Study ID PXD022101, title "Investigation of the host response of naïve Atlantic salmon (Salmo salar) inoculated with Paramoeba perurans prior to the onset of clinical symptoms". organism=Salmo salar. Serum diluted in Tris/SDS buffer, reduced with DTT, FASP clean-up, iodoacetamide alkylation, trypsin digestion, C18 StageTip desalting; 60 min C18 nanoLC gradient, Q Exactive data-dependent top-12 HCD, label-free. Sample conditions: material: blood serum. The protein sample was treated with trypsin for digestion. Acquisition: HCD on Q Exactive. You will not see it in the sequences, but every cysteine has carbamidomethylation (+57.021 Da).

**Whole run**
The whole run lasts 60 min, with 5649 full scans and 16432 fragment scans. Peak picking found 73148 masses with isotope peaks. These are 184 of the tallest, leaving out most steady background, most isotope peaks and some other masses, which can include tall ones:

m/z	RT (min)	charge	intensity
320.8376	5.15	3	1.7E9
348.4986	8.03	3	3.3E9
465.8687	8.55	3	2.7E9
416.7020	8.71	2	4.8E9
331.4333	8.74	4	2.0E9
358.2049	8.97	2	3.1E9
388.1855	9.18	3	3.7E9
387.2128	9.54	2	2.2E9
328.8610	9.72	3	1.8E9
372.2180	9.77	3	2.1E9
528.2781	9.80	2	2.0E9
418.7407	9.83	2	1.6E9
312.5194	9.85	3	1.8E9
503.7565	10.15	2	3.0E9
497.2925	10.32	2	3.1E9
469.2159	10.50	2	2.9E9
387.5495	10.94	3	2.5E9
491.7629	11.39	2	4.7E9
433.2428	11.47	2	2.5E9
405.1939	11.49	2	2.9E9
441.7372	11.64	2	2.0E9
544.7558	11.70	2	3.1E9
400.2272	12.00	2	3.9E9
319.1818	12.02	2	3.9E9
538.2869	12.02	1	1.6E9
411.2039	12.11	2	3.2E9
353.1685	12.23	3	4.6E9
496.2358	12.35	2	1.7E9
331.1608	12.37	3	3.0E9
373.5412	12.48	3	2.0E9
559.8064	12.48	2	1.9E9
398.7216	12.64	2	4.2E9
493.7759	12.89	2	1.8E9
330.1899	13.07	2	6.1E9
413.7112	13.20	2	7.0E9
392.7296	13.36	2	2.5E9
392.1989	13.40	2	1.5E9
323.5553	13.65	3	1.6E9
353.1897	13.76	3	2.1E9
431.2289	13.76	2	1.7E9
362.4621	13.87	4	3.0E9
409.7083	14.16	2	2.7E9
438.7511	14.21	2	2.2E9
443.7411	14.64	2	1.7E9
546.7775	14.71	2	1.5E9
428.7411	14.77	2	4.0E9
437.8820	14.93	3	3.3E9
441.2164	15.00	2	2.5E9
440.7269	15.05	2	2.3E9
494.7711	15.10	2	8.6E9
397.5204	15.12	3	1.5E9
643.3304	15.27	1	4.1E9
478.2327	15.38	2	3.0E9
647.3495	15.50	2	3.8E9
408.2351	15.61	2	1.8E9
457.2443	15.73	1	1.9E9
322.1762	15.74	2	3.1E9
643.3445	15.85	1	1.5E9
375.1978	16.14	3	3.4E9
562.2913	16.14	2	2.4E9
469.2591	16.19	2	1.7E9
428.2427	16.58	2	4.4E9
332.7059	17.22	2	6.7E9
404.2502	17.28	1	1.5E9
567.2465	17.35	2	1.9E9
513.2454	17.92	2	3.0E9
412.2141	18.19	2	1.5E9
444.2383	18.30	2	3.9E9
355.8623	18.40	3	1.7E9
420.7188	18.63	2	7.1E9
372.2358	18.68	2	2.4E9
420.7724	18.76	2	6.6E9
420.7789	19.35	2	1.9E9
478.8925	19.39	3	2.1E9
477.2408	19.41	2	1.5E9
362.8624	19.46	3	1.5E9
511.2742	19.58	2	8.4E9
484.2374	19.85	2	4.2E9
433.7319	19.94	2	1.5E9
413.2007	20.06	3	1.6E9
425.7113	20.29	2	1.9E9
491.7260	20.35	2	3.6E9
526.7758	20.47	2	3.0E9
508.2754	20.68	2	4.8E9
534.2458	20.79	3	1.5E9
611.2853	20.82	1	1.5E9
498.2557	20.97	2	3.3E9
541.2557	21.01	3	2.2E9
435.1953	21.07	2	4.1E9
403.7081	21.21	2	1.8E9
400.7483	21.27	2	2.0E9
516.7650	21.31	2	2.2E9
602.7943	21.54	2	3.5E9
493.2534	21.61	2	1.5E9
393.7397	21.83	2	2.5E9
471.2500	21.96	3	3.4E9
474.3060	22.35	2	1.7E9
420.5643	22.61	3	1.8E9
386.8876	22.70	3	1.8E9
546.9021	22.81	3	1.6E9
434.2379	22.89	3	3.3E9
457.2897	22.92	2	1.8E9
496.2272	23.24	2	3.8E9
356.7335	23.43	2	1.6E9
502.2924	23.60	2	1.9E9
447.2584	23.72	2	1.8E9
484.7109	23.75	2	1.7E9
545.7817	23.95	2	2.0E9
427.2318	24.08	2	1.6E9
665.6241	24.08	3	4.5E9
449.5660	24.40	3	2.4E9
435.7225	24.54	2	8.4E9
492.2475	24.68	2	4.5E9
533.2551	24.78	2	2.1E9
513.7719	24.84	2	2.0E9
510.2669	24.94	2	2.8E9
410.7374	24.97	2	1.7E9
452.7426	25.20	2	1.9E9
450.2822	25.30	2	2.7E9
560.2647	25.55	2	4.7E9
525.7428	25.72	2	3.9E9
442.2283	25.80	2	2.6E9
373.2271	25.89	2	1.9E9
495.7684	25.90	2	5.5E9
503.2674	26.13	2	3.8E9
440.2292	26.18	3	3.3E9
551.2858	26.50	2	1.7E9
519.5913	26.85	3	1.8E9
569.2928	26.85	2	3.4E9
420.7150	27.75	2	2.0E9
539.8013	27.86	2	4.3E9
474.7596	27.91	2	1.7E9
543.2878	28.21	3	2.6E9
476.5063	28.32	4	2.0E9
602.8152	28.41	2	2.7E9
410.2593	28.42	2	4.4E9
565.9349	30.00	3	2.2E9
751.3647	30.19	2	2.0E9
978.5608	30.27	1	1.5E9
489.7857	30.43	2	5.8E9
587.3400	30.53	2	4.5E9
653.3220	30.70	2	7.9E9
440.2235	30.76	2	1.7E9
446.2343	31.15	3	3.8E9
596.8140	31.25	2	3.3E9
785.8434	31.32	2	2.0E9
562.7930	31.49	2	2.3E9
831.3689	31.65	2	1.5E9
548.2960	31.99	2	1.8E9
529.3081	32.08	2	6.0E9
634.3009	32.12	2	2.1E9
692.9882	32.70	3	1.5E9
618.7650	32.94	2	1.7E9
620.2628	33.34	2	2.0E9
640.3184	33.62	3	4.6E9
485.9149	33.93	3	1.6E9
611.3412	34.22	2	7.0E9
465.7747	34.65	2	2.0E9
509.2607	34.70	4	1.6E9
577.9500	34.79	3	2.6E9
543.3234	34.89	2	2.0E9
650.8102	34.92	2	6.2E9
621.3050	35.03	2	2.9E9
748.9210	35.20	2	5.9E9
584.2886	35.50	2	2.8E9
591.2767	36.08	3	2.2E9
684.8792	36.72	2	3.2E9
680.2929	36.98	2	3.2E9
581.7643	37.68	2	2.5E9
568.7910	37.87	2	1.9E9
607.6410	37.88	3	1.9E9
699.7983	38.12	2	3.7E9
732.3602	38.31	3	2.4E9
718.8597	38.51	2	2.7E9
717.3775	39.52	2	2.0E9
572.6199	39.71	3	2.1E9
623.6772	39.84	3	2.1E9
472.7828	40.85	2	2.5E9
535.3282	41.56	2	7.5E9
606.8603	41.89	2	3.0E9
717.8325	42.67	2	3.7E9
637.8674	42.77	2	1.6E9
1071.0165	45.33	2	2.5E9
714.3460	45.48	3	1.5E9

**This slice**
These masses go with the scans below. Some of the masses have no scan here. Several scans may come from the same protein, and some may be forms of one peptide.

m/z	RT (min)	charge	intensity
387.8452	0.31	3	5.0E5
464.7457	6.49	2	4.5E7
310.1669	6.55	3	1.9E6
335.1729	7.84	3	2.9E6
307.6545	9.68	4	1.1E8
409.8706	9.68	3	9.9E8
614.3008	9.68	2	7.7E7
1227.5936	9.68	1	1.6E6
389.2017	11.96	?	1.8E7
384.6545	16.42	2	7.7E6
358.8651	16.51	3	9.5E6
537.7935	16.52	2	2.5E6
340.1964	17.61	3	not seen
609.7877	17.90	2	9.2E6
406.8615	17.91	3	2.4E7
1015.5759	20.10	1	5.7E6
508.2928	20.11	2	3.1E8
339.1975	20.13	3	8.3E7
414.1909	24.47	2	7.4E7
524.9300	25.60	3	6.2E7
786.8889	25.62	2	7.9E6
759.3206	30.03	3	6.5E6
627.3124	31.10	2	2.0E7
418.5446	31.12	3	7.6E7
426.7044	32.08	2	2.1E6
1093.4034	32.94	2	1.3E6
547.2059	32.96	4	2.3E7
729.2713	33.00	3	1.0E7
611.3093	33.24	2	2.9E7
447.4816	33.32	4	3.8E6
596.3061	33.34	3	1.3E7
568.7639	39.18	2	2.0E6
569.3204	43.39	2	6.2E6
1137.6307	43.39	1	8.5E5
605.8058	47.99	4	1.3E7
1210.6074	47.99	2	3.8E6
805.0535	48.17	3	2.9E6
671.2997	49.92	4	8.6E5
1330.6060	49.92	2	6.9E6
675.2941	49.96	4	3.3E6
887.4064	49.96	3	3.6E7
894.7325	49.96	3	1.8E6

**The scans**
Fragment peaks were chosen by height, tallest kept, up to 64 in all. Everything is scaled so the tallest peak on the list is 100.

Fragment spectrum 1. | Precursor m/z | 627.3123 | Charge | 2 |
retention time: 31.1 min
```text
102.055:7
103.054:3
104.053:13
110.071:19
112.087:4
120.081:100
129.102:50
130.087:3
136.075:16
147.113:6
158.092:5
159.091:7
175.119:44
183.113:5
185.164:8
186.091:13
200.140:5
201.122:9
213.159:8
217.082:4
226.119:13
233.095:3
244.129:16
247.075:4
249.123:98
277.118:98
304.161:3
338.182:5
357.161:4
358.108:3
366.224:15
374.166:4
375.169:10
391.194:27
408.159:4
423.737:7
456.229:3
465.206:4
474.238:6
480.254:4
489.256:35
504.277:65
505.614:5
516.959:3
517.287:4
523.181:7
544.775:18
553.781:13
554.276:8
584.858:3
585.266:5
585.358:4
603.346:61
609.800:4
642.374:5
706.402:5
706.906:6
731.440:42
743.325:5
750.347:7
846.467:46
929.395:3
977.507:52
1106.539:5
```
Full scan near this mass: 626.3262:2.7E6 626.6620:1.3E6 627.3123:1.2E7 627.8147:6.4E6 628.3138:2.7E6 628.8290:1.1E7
Assignments: y1+ +R (175.119), y2+ +E (304.161), y3+ +S (391.194), y4+ +L (504.277), y5+ +V (603.346), y6+ +K (731.440), y6++ (366.224), y7+ +D (846.467), y7++ (423.737), y8+ +M (977.507), y8++ (489.256), y9++ +E (553.781), b2+ +FE (277.118), b3+ +M (408.159), b4+ +D (523.181), b6+ +KV (750.347), y1-NH3+ (158.092), y3-NH3+ (374.166), y8-H2O++ (480.254), y9-H2O++ (544.775), a2+ (249.123), internal LS-H2O (183.113), internal VL-CO (185.164), internal LS (201.122), internal VL (213.159), internal SE (217.082), internal DK (244.129), internal MD (247.075), internal MDK (375.169), internal MDKV (474.238), E immonium (102.055), M immonium (104.053), R-NH3 immonium (112.087), F immonium (120.081)
Call: FEMDKVLSER, probability 99%
Source protein: Complement C3 (LOC106595495, A0A1S3QRL5)

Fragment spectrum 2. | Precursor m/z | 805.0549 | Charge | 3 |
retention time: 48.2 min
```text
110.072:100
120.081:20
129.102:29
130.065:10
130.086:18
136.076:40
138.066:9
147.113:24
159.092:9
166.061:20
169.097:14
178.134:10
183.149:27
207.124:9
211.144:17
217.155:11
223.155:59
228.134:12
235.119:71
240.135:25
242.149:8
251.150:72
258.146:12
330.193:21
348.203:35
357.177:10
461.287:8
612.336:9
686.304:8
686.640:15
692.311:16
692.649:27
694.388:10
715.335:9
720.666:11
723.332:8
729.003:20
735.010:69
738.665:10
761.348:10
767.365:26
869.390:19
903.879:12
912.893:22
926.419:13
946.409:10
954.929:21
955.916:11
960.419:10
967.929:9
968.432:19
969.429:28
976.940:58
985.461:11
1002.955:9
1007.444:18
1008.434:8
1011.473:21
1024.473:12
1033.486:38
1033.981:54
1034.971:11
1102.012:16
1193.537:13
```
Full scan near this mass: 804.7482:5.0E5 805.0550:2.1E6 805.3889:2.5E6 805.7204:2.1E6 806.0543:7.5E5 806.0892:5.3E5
Assignments: -
Call: no reliable match

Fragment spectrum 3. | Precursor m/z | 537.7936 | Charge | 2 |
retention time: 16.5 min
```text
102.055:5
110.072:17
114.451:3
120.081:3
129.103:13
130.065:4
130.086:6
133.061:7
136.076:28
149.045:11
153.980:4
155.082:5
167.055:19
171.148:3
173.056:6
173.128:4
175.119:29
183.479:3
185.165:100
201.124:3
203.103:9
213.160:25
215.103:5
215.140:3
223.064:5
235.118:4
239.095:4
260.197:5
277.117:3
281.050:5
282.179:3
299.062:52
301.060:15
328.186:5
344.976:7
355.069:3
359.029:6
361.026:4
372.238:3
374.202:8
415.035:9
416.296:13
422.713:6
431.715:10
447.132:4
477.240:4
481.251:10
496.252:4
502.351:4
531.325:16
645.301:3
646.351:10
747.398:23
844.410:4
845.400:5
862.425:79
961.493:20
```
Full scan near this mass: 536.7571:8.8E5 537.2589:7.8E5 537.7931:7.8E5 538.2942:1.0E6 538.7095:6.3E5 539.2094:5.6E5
Assignments: y1+ +R (175.119), y3+ +LK (416.296), y4+ +D (531.325), y5+ +D (646.351), y6+ +T (747.398), y6++ (374.202), y7+ +D (862.425), y7++ (431.715), y8+ +V (961.493), y8++ (481.251), b2+ +IV (213.160), b3+ +D (328.186), y7-H2O+ (844.410), y7-NH3+ (845.400), y7-H2O++ (422.713), a2+ (185.165), internal VD (215.103), internal DTDD (447.132)
Call: IVDTDDLKR, probability 99%
Source protein: Complement C3 (LOC106595495, A0A1S3QRL5)

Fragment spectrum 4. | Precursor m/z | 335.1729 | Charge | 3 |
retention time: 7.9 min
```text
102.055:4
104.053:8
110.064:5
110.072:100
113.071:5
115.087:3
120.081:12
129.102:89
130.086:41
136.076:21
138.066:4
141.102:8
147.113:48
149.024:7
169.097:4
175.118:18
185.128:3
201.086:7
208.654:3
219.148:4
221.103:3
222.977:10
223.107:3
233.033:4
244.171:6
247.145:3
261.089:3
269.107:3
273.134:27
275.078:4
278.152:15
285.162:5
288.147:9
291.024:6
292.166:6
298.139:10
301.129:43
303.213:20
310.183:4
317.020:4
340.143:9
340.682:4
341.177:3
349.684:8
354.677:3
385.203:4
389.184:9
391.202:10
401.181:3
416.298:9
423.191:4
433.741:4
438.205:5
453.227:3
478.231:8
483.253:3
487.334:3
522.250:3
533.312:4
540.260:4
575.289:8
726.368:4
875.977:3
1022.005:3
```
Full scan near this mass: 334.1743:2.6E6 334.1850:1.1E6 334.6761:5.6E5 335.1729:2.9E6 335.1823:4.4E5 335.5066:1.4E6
Assignments: y1+ +K (147.113), y2+ +M (278.152), y4+ +AE (478.231), y5+ +P (575.289), y5++ (288.147), b2+ +HY (301.129), b6+ (726.368), y1-H2O+ (129.102), y1-NH3+ (130.086), y3-H2O+ (389.184), b6-H2O++ (354.677), a2+ (273.134), internal PA-CO (141.102), internal PA (169.097), internal AE (201.086), internal EM (261.089), internal YK (292.166), internal PAE (298.139), E immonium (102.055), M immonium (104.053), H immonium (110.072), Y immonium (136.076)
Call: HYKPAEMK, probability 99%
Source protein: Phosphorylase b kinase regulatory subunit (LOC106587291, A0A1S3PTJ6)

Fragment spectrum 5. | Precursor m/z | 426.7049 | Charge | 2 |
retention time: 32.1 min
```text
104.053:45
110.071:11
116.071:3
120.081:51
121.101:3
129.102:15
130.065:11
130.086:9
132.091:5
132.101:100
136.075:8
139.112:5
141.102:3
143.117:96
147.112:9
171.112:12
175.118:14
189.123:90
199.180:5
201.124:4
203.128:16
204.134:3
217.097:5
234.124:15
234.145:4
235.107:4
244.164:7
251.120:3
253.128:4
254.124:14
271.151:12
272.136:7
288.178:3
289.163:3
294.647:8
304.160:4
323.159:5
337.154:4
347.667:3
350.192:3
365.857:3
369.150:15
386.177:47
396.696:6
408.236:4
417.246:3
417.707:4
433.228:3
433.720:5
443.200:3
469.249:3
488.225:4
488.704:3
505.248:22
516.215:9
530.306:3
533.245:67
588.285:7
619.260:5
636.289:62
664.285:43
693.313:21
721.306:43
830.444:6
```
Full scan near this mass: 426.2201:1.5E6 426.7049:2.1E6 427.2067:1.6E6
Assignments: y1+ +L (132.101), y2+ +G (189.123), b2+ +NR (271.151), b3+ +D (386.177), b4+ +F (533.245), b5+ +M (664.285), b6+ +G (721.306), y2-H2O+ (171.112), b2-NH3+ (254.124), b3-NH3+ (369.150), b4-NH3+ (516.215), a4+ (505.248), a5+ (636.289), a6+ (693.313), internal RD (272.136), M immonium (104.053), F immonium (120.081)
Call: NRDFMGL, probability 95%
Source protein: Complement C3 (LOC106595495, A0A1S3QRL5)

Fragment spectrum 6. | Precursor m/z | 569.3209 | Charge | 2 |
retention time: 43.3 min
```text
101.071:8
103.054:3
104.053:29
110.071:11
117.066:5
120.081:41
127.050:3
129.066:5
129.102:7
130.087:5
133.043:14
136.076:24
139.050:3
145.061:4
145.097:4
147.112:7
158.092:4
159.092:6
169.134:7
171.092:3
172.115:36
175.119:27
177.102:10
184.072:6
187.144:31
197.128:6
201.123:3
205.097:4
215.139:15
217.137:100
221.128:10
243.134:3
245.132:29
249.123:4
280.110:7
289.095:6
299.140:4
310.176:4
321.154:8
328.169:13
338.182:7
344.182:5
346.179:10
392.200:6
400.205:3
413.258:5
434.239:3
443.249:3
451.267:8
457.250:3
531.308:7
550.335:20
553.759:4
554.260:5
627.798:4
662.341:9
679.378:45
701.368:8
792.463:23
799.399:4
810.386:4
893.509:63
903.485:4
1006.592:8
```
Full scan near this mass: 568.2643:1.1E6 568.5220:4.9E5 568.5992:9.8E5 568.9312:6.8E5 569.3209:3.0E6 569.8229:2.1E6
Assignments: y1+ +R (175.119), y2+ +Y (338.182), y3+ +L (451.267), y4+ +V (550.335), y5+ +E (679.378), y6+ +I (792.463), y7+ +T (893.509), y8+ +L (1006.592), b2+ +ML (245.132), b3+ +T (346.179), y1-NH3+ (158.092), y2-NH3+ (321.154), y3-NH3+ (434.239), b3-H2O+ (328.169), a2+ (217.137), internal LT-CO (187.144), internal LT-H2O (197.128), internal LT (215.139), internal IE (243.134), internal TIE (344.182), internal TIEV (443.249), M immonium (104.053), Y immonium (136.076)
Call: MLTIEVLYR, probability 99%
Source protein: Complement C3 (LOC106595495, A0A1S3QRL5)

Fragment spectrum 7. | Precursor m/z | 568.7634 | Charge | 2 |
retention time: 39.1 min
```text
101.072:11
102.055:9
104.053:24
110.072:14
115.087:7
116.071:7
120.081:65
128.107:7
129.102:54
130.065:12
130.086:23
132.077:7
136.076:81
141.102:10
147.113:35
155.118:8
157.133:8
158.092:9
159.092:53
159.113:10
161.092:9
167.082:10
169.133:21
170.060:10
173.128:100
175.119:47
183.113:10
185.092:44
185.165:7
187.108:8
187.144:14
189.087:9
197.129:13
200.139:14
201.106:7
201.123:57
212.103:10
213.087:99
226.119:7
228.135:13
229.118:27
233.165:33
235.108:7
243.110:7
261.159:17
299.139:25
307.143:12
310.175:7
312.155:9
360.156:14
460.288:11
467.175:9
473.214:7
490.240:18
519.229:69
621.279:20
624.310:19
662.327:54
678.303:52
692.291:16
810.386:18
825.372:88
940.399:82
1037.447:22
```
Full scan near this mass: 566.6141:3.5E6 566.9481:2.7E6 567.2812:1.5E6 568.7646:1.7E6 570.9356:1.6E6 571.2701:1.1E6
Assignments: y1+ +R (175.119), y3+ +WE (490.240), y4+ +M (621.279), y5+ +G (678.303), y6+ +F (825.372), y7+ +D (940.399), y8+ +P (1037.447), y8++ (519.229), b2+ +VP (197.129), b3+ +D (312.155), y1-NH3+ (158.092), y3-NH3+ (473.214), a2+ (169.133), internal PDF (360.156), E immonium (102.055), M immonium (104.053), F immonium (120.081), W immonium (159.092)
Call: VPDFGMWER, probability 99%
Source protein: Phosphorylase b kinase regulatory subunit (LOC106587291, A0A1S3PTJ6)

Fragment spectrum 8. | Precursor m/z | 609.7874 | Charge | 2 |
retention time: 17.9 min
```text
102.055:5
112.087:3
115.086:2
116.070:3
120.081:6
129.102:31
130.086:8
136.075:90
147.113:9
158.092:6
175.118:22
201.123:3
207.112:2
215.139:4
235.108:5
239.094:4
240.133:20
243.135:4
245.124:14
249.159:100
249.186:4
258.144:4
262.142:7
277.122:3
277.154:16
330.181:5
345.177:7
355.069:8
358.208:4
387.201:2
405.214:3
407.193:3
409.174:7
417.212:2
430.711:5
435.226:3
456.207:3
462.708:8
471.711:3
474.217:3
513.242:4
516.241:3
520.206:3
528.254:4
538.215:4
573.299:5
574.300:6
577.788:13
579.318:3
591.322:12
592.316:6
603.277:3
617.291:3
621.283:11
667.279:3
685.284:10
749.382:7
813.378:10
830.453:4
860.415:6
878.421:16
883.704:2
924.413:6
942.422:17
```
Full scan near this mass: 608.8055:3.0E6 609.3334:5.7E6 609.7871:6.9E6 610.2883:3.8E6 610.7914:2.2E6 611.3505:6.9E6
Assignments: y1+ +K (147.113), y2+ +D (262.142), y3+ +M[Oxidation] (409.174), y4+ +E (538.215), y5+ +F (685.284), y6+ +K (813.378), y6++ (407.193), y7+ +E (942.422), y7++ (471.711), y8++ +I (528.254), b2+ +YI (277.154), y1-H2O+ (129.102), y1-NH3+ (130.086), y3-CH4SO+ (345.177), y4-CH4SO+ (474.217), y4-H2O+ (520.206), y5-CH4SO+ (621.283), y5-H2O+ (667.279), y6-CH4SO+ (749.382), y7-CH4SO+ (878.421), y7-H2O+ (924.413), y7-H2O++ (462.708), a2+ (249.159), precursor-CH4SO++ (577.788), internal IE-CO (215.139), internal EK-H2O (240.133), internal IE (243.135), internal EK (258.144), internal EKF-H2O (387.201), internal EKF (405.214), E immonium (102.055), F immonium (120.081), Y immonium (136.075)
Call: YIEKFEM[Oxidation]DK, probability 99%
Source protein: Complement C3 (LOC106595495, A0A1S3QRL5)

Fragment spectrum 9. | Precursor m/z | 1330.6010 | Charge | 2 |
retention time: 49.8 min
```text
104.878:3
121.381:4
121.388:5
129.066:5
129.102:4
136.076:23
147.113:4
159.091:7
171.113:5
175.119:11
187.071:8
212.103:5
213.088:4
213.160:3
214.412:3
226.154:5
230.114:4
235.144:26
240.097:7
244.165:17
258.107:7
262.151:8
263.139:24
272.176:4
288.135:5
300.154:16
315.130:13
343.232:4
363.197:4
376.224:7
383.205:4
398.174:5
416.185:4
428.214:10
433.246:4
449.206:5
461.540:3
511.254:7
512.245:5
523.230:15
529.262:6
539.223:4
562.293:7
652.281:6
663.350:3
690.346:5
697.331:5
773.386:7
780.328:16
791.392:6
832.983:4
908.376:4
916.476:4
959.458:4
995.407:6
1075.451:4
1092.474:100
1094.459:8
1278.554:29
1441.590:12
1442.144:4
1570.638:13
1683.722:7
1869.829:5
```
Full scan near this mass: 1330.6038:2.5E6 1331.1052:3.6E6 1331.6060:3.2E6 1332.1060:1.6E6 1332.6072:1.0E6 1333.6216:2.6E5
Assignments: y1+ +R (175.119), y2+ +S (262.151), y3+ +T (363.197), y4+ +C (523.230), y5+ +E (652.281), y6+ +Q (780.328), y7+ +Q (908.376), y8+ +S (995.407), y9+ +P (1092.474), y10+ +W (1278.554), y11+ +Y (1441.590), y12+ +E (1570.638), y13+ +I (1683.722), y14+ +W (1869.829), b2+ +YV (263.139), b3+ +L (376.224), b4+ +G (433.246), b5+ +E (562.293), b6+ +Q (690.346), b7+ +T (791.392), y9-NH3+ (1075.451), b7-H2O+ (773.386), b8-H2O+ (959.458), a2+ (235.144), internal LG (171.113), internal GE (187.071), internal QT-H2O (212.103), internal VL (213.160), internal QT (230.114), internal EQ-H2O (240.097), internal EQ (258.107), internal TW (288.135), internal LGE (300.154), internal GEQ (315.130), internal LGEQ (428.214), Y immonium (136.076), W immonium (159.091)
Call: YVLGEQTWIEYWPSQQECTSR, probability 99%
Source protein: Complement C3 (LOC106595495, A0A1S3QRL5)

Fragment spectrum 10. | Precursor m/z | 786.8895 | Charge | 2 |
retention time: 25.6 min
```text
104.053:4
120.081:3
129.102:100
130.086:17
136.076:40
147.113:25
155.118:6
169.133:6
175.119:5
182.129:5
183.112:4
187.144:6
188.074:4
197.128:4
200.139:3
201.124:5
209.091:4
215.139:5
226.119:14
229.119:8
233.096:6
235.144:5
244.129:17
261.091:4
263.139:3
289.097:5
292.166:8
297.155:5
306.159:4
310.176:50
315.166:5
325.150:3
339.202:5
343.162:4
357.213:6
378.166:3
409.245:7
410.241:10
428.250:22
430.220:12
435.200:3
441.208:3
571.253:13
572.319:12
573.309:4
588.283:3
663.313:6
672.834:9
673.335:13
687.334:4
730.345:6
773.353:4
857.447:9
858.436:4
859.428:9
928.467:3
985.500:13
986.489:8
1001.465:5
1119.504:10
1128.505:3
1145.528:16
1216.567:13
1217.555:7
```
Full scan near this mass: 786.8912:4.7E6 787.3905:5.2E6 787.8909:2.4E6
Assignments: y1+ +K (147.113), y2+ +Y (310.176), y3+ +V (409.245), y5+ +DY (687.334), y7+ +GL (857.447), y9+ +GA (985.500), y10+ +C (1145.528), y11+ +A (1216.567), y12++ +K (672.834), y13++ +D (730.345), b2+ +ID (229.119), b3+ +K (357.213), b4+ +A (428.250), b5+ +C (588.283), b8+ +GAG (773.353), b10+ +LD (1001.465), y1-H2O+ (129.102), y1-NH3+ (130.086), y2-H2O+ (292.166), y10-NH3+ (1128.505), b3-H2O+ (339.202), b4-H2O+ (410.241), b5-NH3+ (571.253), a2+ (201.124), internal KA (200.139), internal YV-CO (235.144), internal DK (244.129), internal YV (263.139), internal ACG (289.097), internal DKA (315.166), internal DYV (378.166), Y immonium (136.076), y12++ M+1 (673.335)
Call: IDKACGAGLDYVYK, probability 99%
Source protein: Complement C3 (LOC106595495, A0A1S3QRL5)

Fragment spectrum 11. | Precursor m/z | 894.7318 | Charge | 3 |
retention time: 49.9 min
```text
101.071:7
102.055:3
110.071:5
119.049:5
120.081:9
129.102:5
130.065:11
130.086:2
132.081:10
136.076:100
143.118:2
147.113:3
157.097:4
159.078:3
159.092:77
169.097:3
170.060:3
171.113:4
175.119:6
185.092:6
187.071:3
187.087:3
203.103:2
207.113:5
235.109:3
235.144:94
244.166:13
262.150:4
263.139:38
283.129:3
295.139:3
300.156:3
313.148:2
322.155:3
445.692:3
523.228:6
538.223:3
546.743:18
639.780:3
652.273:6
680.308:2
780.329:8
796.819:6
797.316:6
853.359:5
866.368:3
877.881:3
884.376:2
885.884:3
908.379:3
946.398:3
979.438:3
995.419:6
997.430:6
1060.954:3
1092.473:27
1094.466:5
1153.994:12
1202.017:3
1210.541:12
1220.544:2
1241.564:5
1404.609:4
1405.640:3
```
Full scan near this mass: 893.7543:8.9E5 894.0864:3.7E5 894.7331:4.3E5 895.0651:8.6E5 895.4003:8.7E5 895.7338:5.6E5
Compared with scan 9, this peptide measures about 21.99 Da heavier. Recurring here: scan 9's y1+, y2+, y4+, y5+, y6+, y7+, y8+ and y9+.
Assignments: y1+ +R (175.119), y2+ +S (262.150), y4+ +CT (523.228), y5+ +E (652.273), y6+ +Q (780.329), y7+ +Q (908.379), y8+ +S (995.419), y9+ +P (1092.473), y9++ (546.743), y10++ +W (639.780), y12++ +E[Cation:Na]Y (796.819), y13++ +I (853.359), y14++ +W (946.398), y16++ +QT (1060.954), y18++ +GE (1153.994), y19++ +L (1210.541), b2+ +YV (263.139), b10+ (1241.564), y7-H2O++ (445.692), y9-NH3++ (538.223), y19-NH3++ (1202.017), a2+ (235.144), internal LG-CO (143.118), internal PS-CO (157.097), internal LG (171.113), internal PS (185.092), internal GE (187.071), internal PSQ-H2O (295.139), internal LGE (300.156), internal PSQ (313.148), Q immonium (101.071), E immonium (102.055), Y immonium (136.076), W immonium (159.092), y12++ M+1 (797.316)
Call: YVLGEQTWIEYWPSQQECTSR, carrying a sodium ion in place of a proton (+21.982 Da) at an undetermined site, probability 90%
Source protein: Complement C3 (LOC106595495, A0A1S3QRL5)

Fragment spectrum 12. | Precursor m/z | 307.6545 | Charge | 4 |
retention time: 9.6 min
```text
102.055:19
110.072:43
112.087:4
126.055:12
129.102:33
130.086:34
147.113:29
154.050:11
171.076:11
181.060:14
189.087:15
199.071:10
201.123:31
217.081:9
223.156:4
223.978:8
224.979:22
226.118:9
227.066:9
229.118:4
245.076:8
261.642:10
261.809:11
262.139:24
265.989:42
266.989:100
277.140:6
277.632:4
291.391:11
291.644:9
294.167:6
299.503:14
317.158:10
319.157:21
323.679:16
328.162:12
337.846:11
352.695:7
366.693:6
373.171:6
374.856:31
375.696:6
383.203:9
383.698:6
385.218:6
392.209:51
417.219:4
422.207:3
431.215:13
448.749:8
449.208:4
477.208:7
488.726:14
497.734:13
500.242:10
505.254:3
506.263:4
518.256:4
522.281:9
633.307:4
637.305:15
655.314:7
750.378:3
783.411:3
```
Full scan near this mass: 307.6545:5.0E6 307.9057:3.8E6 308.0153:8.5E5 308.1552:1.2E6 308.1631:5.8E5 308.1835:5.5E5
Assignments: y1+ +K (147.113), y2+ +D (262.139), y5++ +RVE (323.679), y6+ +H (783.411), y6++ (392.209), y6+++ (261.809), y7++ +L (448.749), y7+++ (299.503), y8++ +D (506.263), y8+++ (337.846), b2+ +SE (217.081), y1-H2O+ (129.102), y1-NH3+ (130.086), y3-H2O+ (373.171), y6-H2O++ (383.203), y6-NH3++ (383.698), b2-H2O+ (199.071), a2+ (189.087), internal RVE (385.218), internal RVED (500.242), internal DLHR (522.281), E immonium (102.055), H immonium (110.072), R-NH3 immonium (112.087)
Call: SEDLHRVEDK, probability 99%
Source protein: Complement C3 (LOC106595495, A0A1S3QRL5)

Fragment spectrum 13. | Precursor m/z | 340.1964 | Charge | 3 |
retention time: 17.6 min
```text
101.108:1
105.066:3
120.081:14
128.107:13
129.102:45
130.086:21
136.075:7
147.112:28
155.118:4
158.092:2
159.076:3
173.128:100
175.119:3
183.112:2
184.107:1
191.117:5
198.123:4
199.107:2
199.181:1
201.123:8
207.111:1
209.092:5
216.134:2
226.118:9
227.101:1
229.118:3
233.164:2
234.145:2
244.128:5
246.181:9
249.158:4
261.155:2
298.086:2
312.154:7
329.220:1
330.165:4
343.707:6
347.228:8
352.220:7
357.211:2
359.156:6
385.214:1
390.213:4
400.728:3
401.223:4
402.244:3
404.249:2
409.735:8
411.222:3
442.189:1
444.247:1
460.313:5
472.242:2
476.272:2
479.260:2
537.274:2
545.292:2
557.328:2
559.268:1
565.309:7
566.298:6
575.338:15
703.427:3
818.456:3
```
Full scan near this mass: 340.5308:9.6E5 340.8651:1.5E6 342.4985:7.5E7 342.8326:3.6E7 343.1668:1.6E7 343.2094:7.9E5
Assignments: y1+ +K (147.112), y2+ +V (246.181), y3+ +T (347.228), y4+ +L (460.313), y5+ +D (575.338), y6+ +K (703.427), y6++ (352.220), y7+ +D (818.456), y7++ (409.735), b2+ +SI (201.123), b4+ +DK (444.247), b5+ +D (559.268), y1-H2O+ (129.102), y1-NH3+ (130.086), y3-H2O+ (329.220), y5-H2O+ (557.328), y6-NH3++ (343.707), y7-H2O++ (400.728), y7-NH3++ (401.223), b2-H2O+ (183.112), a2+ (173.128), internal DK-CO (216.134), internal ID (229.118), internal DK (244.128), internal DLT-H2O (312.154), internal DLT (330.165), internal IDK (357.211), internal DKD (359.156), internal IDKD (472.242), K immonium (101.108)
Call: SIDKDLTVK, probability 99%
Source protein: Complement C3 (LOC106595495, A0A1S3QRL5)

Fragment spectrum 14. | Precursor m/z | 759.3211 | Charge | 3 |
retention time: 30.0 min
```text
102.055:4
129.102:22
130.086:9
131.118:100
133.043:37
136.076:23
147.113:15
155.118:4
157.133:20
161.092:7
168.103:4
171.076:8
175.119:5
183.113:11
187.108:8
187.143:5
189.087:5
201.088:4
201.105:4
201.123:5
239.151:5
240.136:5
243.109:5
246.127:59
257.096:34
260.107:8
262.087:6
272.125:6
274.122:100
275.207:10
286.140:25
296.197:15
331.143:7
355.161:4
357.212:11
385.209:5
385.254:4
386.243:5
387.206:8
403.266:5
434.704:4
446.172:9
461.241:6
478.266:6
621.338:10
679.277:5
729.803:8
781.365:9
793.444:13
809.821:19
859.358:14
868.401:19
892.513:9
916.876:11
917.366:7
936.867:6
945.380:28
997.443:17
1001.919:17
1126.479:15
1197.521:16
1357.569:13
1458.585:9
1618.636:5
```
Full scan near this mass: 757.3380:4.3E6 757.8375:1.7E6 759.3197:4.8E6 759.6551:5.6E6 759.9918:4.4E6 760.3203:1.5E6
Assignments: y1+ +K (147.113), y2+ +K (275.207), y3+ +Q (403.266), y5+ +SM (621.338), y6+ +C (781.365), y7+ +S (868.401), y7++ (434.704), y8+ +E (997.443), y9+ +E (1126.479), y10+ +A (1197.521), y11+ +C (1357.569), y11++ (679.277), y12+ +T (1458.585), y12++ (729.803), y13+ +C (1618.636), y13++ (809.821), y14++ +V (859.358), y15++ +D (916.876), y16++ +G (945.380), y17++ +L (1001.919), b2+ +LC (274.122), b3+ +L (387.206), y1-H2O+ (129.102), y1-NH3+ (130.086), y3-H2O+ (385.254), y3-NH3+ (386.243), y16-NH3++ (936.867), a2+ (246.127), internal AE (201.088), internal VC (260.107), internal CT (262.087), internal GDV (272.125), internal LGD (286.140), internal CLG (331.143), internal LGDV (385.209), internal CLGD (446.172), E immonium (102.055), C(cam) immonium (133.043)
Call: LCLGDVCTCAEESCSMQKK, probability 99%
Source protein: Complement C3 (LOC106595495, A0A1S3QRL5)

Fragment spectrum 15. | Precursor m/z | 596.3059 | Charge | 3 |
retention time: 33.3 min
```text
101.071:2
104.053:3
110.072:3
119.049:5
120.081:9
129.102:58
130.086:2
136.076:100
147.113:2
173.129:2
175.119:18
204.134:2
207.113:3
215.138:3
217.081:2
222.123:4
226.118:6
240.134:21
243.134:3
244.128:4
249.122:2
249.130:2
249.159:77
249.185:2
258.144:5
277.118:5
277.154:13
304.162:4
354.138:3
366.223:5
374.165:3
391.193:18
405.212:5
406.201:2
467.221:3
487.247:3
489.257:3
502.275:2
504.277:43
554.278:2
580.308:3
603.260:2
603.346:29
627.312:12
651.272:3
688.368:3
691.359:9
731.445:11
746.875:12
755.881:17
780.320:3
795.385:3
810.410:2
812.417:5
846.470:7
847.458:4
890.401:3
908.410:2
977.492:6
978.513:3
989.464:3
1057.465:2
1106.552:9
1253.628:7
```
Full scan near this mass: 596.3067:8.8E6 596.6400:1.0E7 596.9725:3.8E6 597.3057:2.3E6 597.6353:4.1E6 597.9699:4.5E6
Relative to scan 1, this peptide measures about 533.29 Da heavier. Recurring here: that scan's y2+, y3+, y4+, y5+, y6+, y6++, y7+ and y8++. Moved by the same mass: that scan's b2+ to 810.410 (b6+ here).
Assignments: y1+ +R (175.119), y2+ +E (304.162), y3+ +S (391.193), y4+ +L (504.277), y5+ +V (603.346), y6+ +K (731.445), y6++ (366.223), y7+ +D (846.470), y8++ +M (489.257), y9+ +E (1106.552), y10+ +F (1253.628), y10++ (627.312), y11++ +K (691.359), y12++ +E (755.881), y13++ +I (812.417), b2+ +YI (277.154), b3+ +E (406.201), b6+ +KFE (810.410), y3-NH3+ (374.165), y4-NH3+ (487.247), y4-NH3++ (244.128), y12-H2O++ (746.875), a2+ (249.159), internal IE-CO (215.138), internal SE (217.081), internal EK-H2O (240.134), internal IE (243.134), internal FE-CO (249.122), internal EK (258.144), internal FE (277.118), internal EKF (405.212), M immonium (104.053), F immonium (120.081), Y immonium (136.076)
Call: YIEKFEMDKVLSER, probability 99%
Source protein: Complement C3 (LOC106595495, A0A1S3QRL5)

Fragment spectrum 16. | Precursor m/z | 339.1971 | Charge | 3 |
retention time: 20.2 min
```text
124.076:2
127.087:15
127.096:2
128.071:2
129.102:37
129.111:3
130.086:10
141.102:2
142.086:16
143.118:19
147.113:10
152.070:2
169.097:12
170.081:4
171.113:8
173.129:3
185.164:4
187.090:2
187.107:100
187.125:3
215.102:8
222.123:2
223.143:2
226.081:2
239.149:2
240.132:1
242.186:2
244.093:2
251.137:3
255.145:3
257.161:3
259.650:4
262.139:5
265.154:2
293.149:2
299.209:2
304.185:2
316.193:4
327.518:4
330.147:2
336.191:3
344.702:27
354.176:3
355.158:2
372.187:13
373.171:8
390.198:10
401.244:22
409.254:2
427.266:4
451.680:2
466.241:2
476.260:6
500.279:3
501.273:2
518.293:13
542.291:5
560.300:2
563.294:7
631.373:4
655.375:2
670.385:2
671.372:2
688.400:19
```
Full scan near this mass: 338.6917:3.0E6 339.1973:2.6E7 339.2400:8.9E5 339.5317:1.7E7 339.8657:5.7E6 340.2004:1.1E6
Assignments: y1+ +K (147.113), y2+ +D (262.139), y3+ +Q (390.198), y4+ +K (518.293), y4++ (259.650), y5+ +L (631.373), y5++ (316.193), y6+ +G (688.400), y6++ (344.702), y7++ +L (401.244), b2+ +DV (215.102), y1-H2O+ (129.102), y1-NH3+ (130.086), y3-H2O+ (372.187), y3-NH3+ (373.171), y3-NH3++ (187.090), y4-H2O+ (500.279), y4-NH3++ (251.137), y6-H2O+ (670.385), y6-NH3+ (671.372), y6-NH3++ (336.191), a2+ (187.107), internal LG-CO (143.118), internal LG (171.113), internal LK (242.186), internal QD (244.093), internal KQ (257.161), internal GLK (299.209), internal GLKQ (427.266)
Call: DVLGLKQDK, probability 99%
Source protein: Complement C3 (LOC106595495, A0A1S3QRL5)

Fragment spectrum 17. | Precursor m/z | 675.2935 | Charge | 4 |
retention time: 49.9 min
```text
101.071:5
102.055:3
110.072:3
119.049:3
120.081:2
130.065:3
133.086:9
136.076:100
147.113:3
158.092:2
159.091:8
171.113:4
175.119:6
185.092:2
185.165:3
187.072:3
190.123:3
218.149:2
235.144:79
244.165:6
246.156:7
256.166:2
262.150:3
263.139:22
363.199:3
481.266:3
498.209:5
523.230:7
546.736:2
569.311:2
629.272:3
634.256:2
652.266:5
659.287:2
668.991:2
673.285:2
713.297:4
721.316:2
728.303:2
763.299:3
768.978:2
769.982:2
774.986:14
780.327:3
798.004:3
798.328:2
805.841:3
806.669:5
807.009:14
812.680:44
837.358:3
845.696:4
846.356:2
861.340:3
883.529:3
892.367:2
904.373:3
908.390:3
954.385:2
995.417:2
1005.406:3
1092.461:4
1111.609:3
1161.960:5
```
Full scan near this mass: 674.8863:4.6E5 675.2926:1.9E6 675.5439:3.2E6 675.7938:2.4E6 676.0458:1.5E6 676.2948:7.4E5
Against scan 9, this peptide measures about 37.96 Da heavier. Shared peaks include that scan's y2+, y3+, y4+, y5+, y6+, y7+, y8+ and y9+.
Assignments: y1+ +R (175.119), y2+ +S (262.150), y3+ +T (363.199), y4+ +C (523.230), y5+ +E (652.266), y6+ +Q (780.327), y7+ +Q (908.390), y8+ +S (995.417), y8++ (498.209), y9+ +P (1092.461), y9++ (546.736), y11++ +YW (721.316), y13++ +IE[Cation:Ca] (861.340), y14++ +W (954.385), y18++ (1161.960), b2+ +YV (263.139), y1-NH3+ (158.092), y5-H2O+ (634.256), y6-NH3+ (763.299), a2+ (235.144), internal LG (171.113), internal PS (185.092), internal GE (187.072), Q immonium (101.071), E immonium (102.055), Y immonium (136.076), W immonium (159.091)
Call: YVLGEQTWIEYWPSQQECTSR and a calcium ion in place of two protons (+37.947 Da), position not fixed by the fragments, probability 90%
Source protein: Complement C3 (LOC106595495, A0A1S3QRL5)

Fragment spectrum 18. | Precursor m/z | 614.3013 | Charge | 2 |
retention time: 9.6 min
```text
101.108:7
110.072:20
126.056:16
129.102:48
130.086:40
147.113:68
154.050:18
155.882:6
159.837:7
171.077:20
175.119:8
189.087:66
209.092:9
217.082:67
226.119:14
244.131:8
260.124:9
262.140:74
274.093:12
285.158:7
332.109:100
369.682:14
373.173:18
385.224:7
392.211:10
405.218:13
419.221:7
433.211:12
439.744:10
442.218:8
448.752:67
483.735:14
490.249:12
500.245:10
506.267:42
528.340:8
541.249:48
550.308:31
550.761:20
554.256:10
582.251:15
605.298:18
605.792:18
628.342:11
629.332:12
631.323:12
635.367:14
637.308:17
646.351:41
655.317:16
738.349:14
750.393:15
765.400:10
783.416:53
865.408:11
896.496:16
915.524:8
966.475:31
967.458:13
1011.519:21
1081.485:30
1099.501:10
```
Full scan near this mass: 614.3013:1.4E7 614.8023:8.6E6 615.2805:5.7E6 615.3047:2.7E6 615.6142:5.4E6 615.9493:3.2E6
Same neutral mass as scan 12, in a different charge state and at about the same time. Shared peaks include that scan's b2+, y1+, y2+, y6+, y6++, y7++ and y8++.
Assignments: y1+ +K (147.113), y2+ +D (262.140), y4+ +VE (490.249), y5+ +R (646.351), y6+ +H (783.416), y6++ (392.211), y7+ +L (896.496), y7++ (448.752), y8+ +D (1011.519), y8++ (506.267), b2+ +SE (217.082), b3+ +D (332.109), b5+ +LH (582.251), b6+ +R (738.349), b6++ (369.682), b7++ +V (419.221), b8+ +E (966.475), b8++ (483.735), b9+ +D (1081.485), b9++ (541.249), y1-H2O+ (129.102), y1-NH3+ (130.086), y2-H2O+ (244.131), y3-H2O+ (373.173), y5-H2O+ (628.342), y5-NH3+ (629.332), y6-H2O+ (765.400), y7-H2O++ (439.744), a2+ (189.087), a5+ (554.256), precursor-H2O++ (605.298), precursor-NH3++ (605.792), internal RVED (500.245), K immonium (101.108), H immonium (110.072)
Call: SEDLHRVEDK, probability 99%
Source protein: Complement C3 (LOC106595495, A0A1S3QRL5)

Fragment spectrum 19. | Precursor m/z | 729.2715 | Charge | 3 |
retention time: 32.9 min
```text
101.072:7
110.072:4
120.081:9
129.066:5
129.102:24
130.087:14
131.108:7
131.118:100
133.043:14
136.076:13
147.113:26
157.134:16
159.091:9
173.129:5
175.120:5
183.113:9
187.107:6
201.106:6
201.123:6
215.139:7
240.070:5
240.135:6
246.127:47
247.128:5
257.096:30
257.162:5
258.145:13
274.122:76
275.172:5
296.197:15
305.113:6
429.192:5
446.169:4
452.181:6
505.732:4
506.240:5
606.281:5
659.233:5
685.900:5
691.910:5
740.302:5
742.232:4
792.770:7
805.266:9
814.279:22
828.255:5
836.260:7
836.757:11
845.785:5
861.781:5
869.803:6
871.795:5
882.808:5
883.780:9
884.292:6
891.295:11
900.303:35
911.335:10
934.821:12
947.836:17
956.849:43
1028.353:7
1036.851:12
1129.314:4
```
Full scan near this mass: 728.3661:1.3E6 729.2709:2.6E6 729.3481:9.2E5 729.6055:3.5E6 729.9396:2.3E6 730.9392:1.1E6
Compared with scan 14, this peptide measures about 90.15 Da lighter. Recurring here: that scan's b2+ and y1+. Moved by the same mass, divided by the ion's charge: that scan's y14++ to 814.279 (y13++ here), y15++ to 871.795 (y14++ here), y16++ to 900.303 (y15++ here), y17++ to 956.849 (y16++ here).
Assignments: y1+ +K (147.113), y2+ +Q (275.172), y4++ +SM (247.128), y6+ +SC (740.302), y13++ (814.279), y14++ +D (871.795), y15++ +G (900.303), y16++ +L (956.849), y17++ +C (1036.851), b2+ +LC (274.122), y1-H2O+ (129.102), y1-NH3+ (130.087), y2-H2O+ (257.162), y2-NH3+ (258.145), y13-H2O++ (805.266), y15-H2O++ (891.295), y16-H2O++ (947.836), y17-NH3++ (1028.353), a2+ (246.127), internal CLGD (446.169), Q immonium (101.072), C(cam) immonium (133.043)
Call: LCLGDVCTCAEESCSMQK, carrying a calcium ion in place of two protons (+37.947 Da) at an undetermined site, probability 90%
Source protein: Complement C3 (LOC106595495, A0A1S3QRL5)

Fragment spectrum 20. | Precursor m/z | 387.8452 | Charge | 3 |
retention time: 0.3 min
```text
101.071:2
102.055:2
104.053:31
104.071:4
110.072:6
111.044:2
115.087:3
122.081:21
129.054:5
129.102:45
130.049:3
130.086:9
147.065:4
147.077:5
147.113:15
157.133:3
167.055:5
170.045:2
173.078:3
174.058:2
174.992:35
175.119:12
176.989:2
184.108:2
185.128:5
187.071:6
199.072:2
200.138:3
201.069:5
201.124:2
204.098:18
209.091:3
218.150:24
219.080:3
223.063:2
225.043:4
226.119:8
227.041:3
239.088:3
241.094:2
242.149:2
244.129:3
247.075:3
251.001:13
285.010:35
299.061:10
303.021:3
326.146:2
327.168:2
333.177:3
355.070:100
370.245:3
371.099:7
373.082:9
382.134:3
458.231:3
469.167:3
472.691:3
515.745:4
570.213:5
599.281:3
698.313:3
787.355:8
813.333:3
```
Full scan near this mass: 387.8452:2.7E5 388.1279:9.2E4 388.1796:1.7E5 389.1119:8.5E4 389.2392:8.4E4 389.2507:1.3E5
Assignments: y1+ +K (147.113), y2+ +A (218.150), y3+ +D (333.177), y5+ +HE (599.281), y7+ +TS (787.355), y8++ +K (458.231), y9++ +D (515.745), b2+ +MD (247.075), b8++ (472.691), y1-H2O+ (129.102), y1-NH3+ (130.086), y2-H2O+ (200.138), y2-NH3+ (201.124), a2+ (219.080), internal TSH (326.146), internal HED (382.134), internal SHED (469.167), E immonium (102.055), M immonium (104.053), H immonium (110.072)
Call: MDKTSHEDAK, probability 99%
Source protein: Complement C3 (LOC106595495, A0A1S3QRL5)

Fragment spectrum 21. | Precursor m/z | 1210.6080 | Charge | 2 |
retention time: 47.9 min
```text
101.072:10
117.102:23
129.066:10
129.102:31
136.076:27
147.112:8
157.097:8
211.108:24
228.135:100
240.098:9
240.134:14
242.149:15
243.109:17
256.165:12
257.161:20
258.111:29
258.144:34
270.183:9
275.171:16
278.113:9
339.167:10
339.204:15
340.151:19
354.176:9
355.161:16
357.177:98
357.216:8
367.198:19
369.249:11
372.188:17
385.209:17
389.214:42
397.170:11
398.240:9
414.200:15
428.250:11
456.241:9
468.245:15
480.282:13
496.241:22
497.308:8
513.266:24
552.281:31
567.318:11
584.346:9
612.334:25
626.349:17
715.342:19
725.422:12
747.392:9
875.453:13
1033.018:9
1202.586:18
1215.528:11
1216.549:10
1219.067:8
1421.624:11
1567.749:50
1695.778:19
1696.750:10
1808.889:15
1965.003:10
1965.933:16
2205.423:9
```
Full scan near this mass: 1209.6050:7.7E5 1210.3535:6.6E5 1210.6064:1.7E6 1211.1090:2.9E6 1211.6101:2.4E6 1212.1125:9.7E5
Assignments: y1+ +K (147.112), y2+ +Q (275.171), y3+ +N (389.214), y4+ +Y (552.281), y5+ +Y (715.342), y9+ (1215.528), y13+ (1567.749), y14+ +Q (1695.778), y15+ +L (1808.889), y17+ +GV (1965.003), b2+ +VQ (228.135), b3+ +E (357.177), b4+ +V (456.241), b5+ +G (513.266), b6+ +V (612.334), b7+ +L (725.422), y1-H2O+ (129.102), y2-H2O+ (257.161), y2-NH3+ (258.144), y3-NH3+ (372.188), b2-NH3+ (211.108), b3-H2O+ (339.167), b3-NH3+ (340.151), b5-NH3+ (496.241), a4+ (428.250), internal VG (157.097), internal QE-H2O (240.098), internal PAA (240.134), internal LQ (242.149), internal NQ (243.109), internal VGV (256.165), internal QE (258.111), internal GVL (270.183), internal YN (278.113), internal LQP (339.204), internal VGVL (369.249), internal EVGV (385.209), internal GVLQ (398.240), internal QEVG (414.200), Q immonium (101.072), Y immonium (136.076)
Call: VQEVGVLQPAAISVYEYYNQK, carrying a sodium ion in place of a proton (+21.982 Da) at an undetermined site, probability 90%
Source protein: Complement C3 (LOC106595495, A0A1S3QRL5)

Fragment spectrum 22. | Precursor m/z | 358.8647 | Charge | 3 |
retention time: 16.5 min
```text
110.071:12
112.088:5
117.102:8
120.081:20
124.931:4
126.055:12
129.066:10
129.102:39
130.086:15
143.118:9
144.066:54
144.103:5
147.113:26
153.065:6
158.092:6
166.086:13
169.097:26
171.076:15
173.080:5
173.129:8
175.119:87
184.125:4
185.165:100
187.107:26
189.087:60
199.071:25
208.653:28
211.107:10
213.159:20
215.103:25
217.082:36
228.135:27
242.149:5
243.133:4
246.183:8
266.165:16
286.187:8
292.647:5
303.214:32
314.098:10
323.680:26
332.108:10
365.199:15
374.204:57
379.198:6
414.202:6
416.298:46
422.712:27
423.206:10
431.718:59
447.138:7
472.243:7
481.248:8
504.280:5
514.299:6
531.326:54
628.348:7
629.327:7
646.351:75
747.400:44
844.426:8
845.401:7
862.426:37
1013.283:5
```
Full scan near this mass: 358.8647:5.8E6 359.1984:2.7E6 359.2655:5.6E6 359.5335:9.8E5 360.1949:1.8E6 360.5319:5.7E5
Same neutral mass as scan 3, in a different charge state and at about the same time. The peaks in common include scan 3's y3+, y4+, y5+, y6+, y6++, y7+, y7++ and y8++.
Assignments: y1+ +R (175.119), y2+ +K (303.214), y3+ +L (416.298), y3++ (208.653), y4+ +D (531.326), y4++ (266.165), y5+ +D (646.351), y5++ (323.680), y6+ +T (747.400), y6++ (374.204), y7+ +D (862.426), y7++ (431.718), y8++ +V (481.248), b2+ +IV (213.159), y1-NH3+ (158.092), y2-NH3+ (286.187), y4-NH3+ (514.299), y5-H2O+ (628.348), y5-NH3+ (629.327), y6-H2O++ (365.199), y7-NH3+ (845.401), y7-H2O++ (422.712), y7-NH3++ (423.206), y8-H2O++ (472.243), a2+ (185.165), internal VD-CO (187.107), internal DT-CO (189.087), internal DT-H2O (199.071), internal VD (215.103), internal DT (217.082), internal DTD-H2O (314.098), internal DTD (332.108), internal DTDD (447.138), R-NH3 immonium (112.088)
Call: IVDTDDLKR, probability 99%
Source protein: Complement C3 (LOC106595495, A0A1S3QRL5)

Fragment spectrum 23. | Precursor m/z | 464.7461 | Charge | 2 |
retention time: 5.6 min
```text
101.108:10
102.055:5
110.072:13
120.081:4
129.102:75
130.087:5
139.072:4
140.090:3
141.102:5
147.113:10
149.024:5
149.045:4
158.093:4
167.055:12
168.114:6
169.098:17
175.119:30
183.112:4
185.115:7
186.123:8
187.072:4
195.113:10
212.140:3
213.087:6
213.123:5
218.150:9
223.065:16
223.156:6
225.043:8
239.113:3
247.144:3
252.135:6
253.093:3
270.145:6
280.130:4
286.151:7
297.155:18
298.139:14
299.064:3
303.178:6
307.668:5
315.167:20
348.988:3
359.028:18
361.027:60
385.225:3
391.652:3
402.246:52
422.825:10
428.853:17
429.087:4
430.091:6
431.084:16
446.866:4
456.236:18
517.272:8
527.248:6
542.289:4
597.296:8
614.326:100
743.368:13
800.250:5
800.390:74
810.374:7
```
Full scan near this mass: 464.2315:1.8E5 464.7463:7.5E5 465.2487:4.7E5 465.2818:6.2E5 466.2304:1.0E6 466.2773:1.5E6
Assignments: y1+ +R (175.119), y2+ +Q (303.178), y3+ +V (402.246), y4+ +D (517.272), y5+ +P (614.326), y5++ (307.668), y6+ +E (743.368), y7+ +G (800.390), b2+ +KG (186.123), b3+ +E (315.167), b5+ +PD (527.248), y1-NH3+ (158.093), y2-NH3+ (286.151), y5-NH3+ (597.296), b2-H2O+ (168.114), b2-NH3+ (169.098), b3-H2O+ (297.155), b3-NH3+ (298.139), a1+ (101.108), precursor-NH3++ (456.236), internal GE (187.072), internal PD (213.087), E immonium (102.055)
Call: KGEPDVQR, probability 99%
Source protein: Complement C3 (LOC106595495, A0A1S3QRL5)

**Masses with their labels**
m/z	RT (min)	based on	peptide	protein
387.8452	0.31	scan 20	MDKTSHEDAK	Complement C3 (A0A1S3QRL5)
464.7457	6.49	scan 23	KGEPDVQR	Complement C3 (A0A1S3QRL5)
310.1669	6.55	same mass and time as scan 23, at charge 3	KGEPDVQR	Complement C3 (A0A1S3QRL5)
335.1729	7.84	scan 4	HYKPAEMK	Phosphorylase b kinase regulatory subunit (A0A1S3PTJ6)
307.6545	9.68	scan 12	SEDLHRVEDK	Complement C3 (A0A1S3QRL5)
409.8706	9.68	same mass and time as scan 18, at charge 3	SEDLHRVEDK	Complement C3 (A0A1S3QRL5)
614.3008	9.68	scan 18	SEDLHRVEDK	Complement C3 (A0A1S3QRL5)
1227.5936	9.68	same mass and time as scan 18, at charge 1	SEDLHRVEDK	Complement C3 (A0A1S3QRL5)
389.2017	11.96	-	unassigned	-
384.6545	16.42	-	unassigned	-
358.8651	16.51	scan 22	IVDTDDLKR	Complement C3 (A0A1S3QRL5)
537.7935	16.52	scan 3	IVDTDDLKR	Complement C3 (A0A1S3QRL5)
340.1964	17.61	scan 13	SIDKDLTVK	Complement C3 (A0A1S3QRL5)
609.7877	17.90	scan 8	YIEKFEM[Oxidation]DK	Complement C3 (A0A1S3QRL5)
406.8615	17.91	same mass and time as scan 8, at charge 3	YIEKFEM[Oxidation]DK	Complement C3 (A0A1S3QRL5)
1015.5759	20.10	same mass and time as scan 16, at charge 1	DVLGLKQDK	Complement C3 (A0A1S3QRL5)
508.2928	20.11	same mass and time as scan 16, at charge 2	DVLGLKQDK	Complement C3 (A0A1S3QRL5)
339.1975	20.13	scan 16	DVLGLKQDK	Complement C3 (A0A1S3QRL5)
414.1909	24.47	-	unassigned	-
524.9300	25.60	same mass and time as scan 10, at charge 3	IDKACGAGLDYVYK	Complement C3 (A0A1S3QRL5)
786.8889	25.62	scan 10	IDKACGAGLDYVYK	Complement C3 (A0A1S3QRL5)
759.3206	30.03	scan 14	LCLGDVCTCAEESCSMQKK	Complement C3 (A0A1S3QRL5)
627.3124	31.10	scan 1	FEMDKVLSER	Complement C3 (A0A1S3QRL5)
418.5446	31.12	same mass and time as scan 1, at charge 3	FEMDKVLSER	Complement C3 (A0A1S3QRL5)
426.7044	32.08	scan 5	NRDFMGL	Complement C3 (A0A1S3QRL5)
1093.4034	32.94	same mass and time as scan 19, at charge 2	LCLGDVCTCAEESCSMQK and a calcium ion in place of two protons (+37.947 Da), position not fixed by the fragments	Complement C3 (A0A1S3QRL5)
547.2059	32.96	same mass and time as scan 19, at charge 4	LCLGDVCTCAEESCSMQK and a calcium ion in place of two protons (+37.947 Da), position not fixed by the fragments	Complement C3 (A0A1S3QRL5)
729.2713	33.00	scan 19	LCLGDVCTCAEESCSMQK + a calcium ion in place of two protons (+37.947 Da) (site open)	Complement C3 (A0A1S3QRL5)
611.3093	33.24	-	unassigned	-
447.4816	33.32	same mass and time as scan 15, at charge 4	YIEKFEMDKVLSER	Complement C3 (A0A1S3QRL5)
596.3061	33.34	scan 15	YIEKFEMDKVLSER	Complement C3 (A0A1S3QRL5)
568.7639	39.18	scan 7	VPDFGMWER	Phosphorylase b kinase regulatory subunit (A0A1S3PTJ6)
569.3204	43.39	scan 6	MLTIEVLYR	Complement C3 (A0A1S3QRL5)
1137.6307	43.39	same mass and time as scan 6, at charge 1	MLTIEVLYR	Complement C3 (A0A1S3QRL5)
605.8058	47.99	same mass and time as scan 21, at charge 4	VQEVGVLQPAAISVYEYYNQK, carrying a sodium ion in place of a proton (+21.982 Da) at an undetermined site	Complement C3 (A0A1S3QRL5)
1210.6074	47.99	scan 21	VQEVGVLQPAAISVYEYYNQK with a sodium ion in place of a proton (+21.982 Da) (unlocalised)	Complement C3 (A0A1S3QRL5)
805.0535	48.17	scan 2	unassigned	-
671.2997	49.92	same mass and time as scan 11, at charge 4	YVLGEQTWIEYWPSQQECTSR with a sodium ion in place of a proton (+21.982 Da); the site is not settled	Complement C3 (A0A1S3QRL5)
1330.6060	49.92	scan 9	YVLGEQTWIEYWPSQQECTSR	Complement C3 (A0A1S3QRL5)
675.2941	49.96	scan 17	YVLGEQTWIEYWPSQQECTSR and a calcium ion in place of two protons (+37.947 Da), position not fixed by the fragments	Complement C3 (A0A1S3QRL5)
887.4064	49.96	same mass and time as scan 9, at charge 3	YVLGEQTWIEYWPSQQECTSR	Complement C3 (A0A1S3QRL5)
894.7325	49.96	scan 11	YVLGEQTWIEYWPSQQECTSR with a sodium ion in place of a proton (+21.982 Da); the site is not settled	Complement C3 (A0A1S3QRL5)

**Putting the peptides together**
- Scans 1, 3, 5, 6, 8, 9, 10, 11, 12, 13, 14, 15, 16, 17, 18, 19, 20, 21, 22 and 23: 16 peptides of Complement C3 (LOC106595495, A0A1S3QRL5). These scans cover residues 1325-1333, 1371-1380, 1384-1392, 1412-1420, 1428-1441, 1466-1486, 1504-1543, 1578-1584, 1589-1597, 1605-1614 and 1621-1641 of its 1664 residues.
- Scans 4 and 7: 2 peptides of Phosphorylase b kinase regulatory subunit (LOC106587291, A0A1S3PTJ6). These scans cover residues 244-252 and 378-385 of its 1118 residues.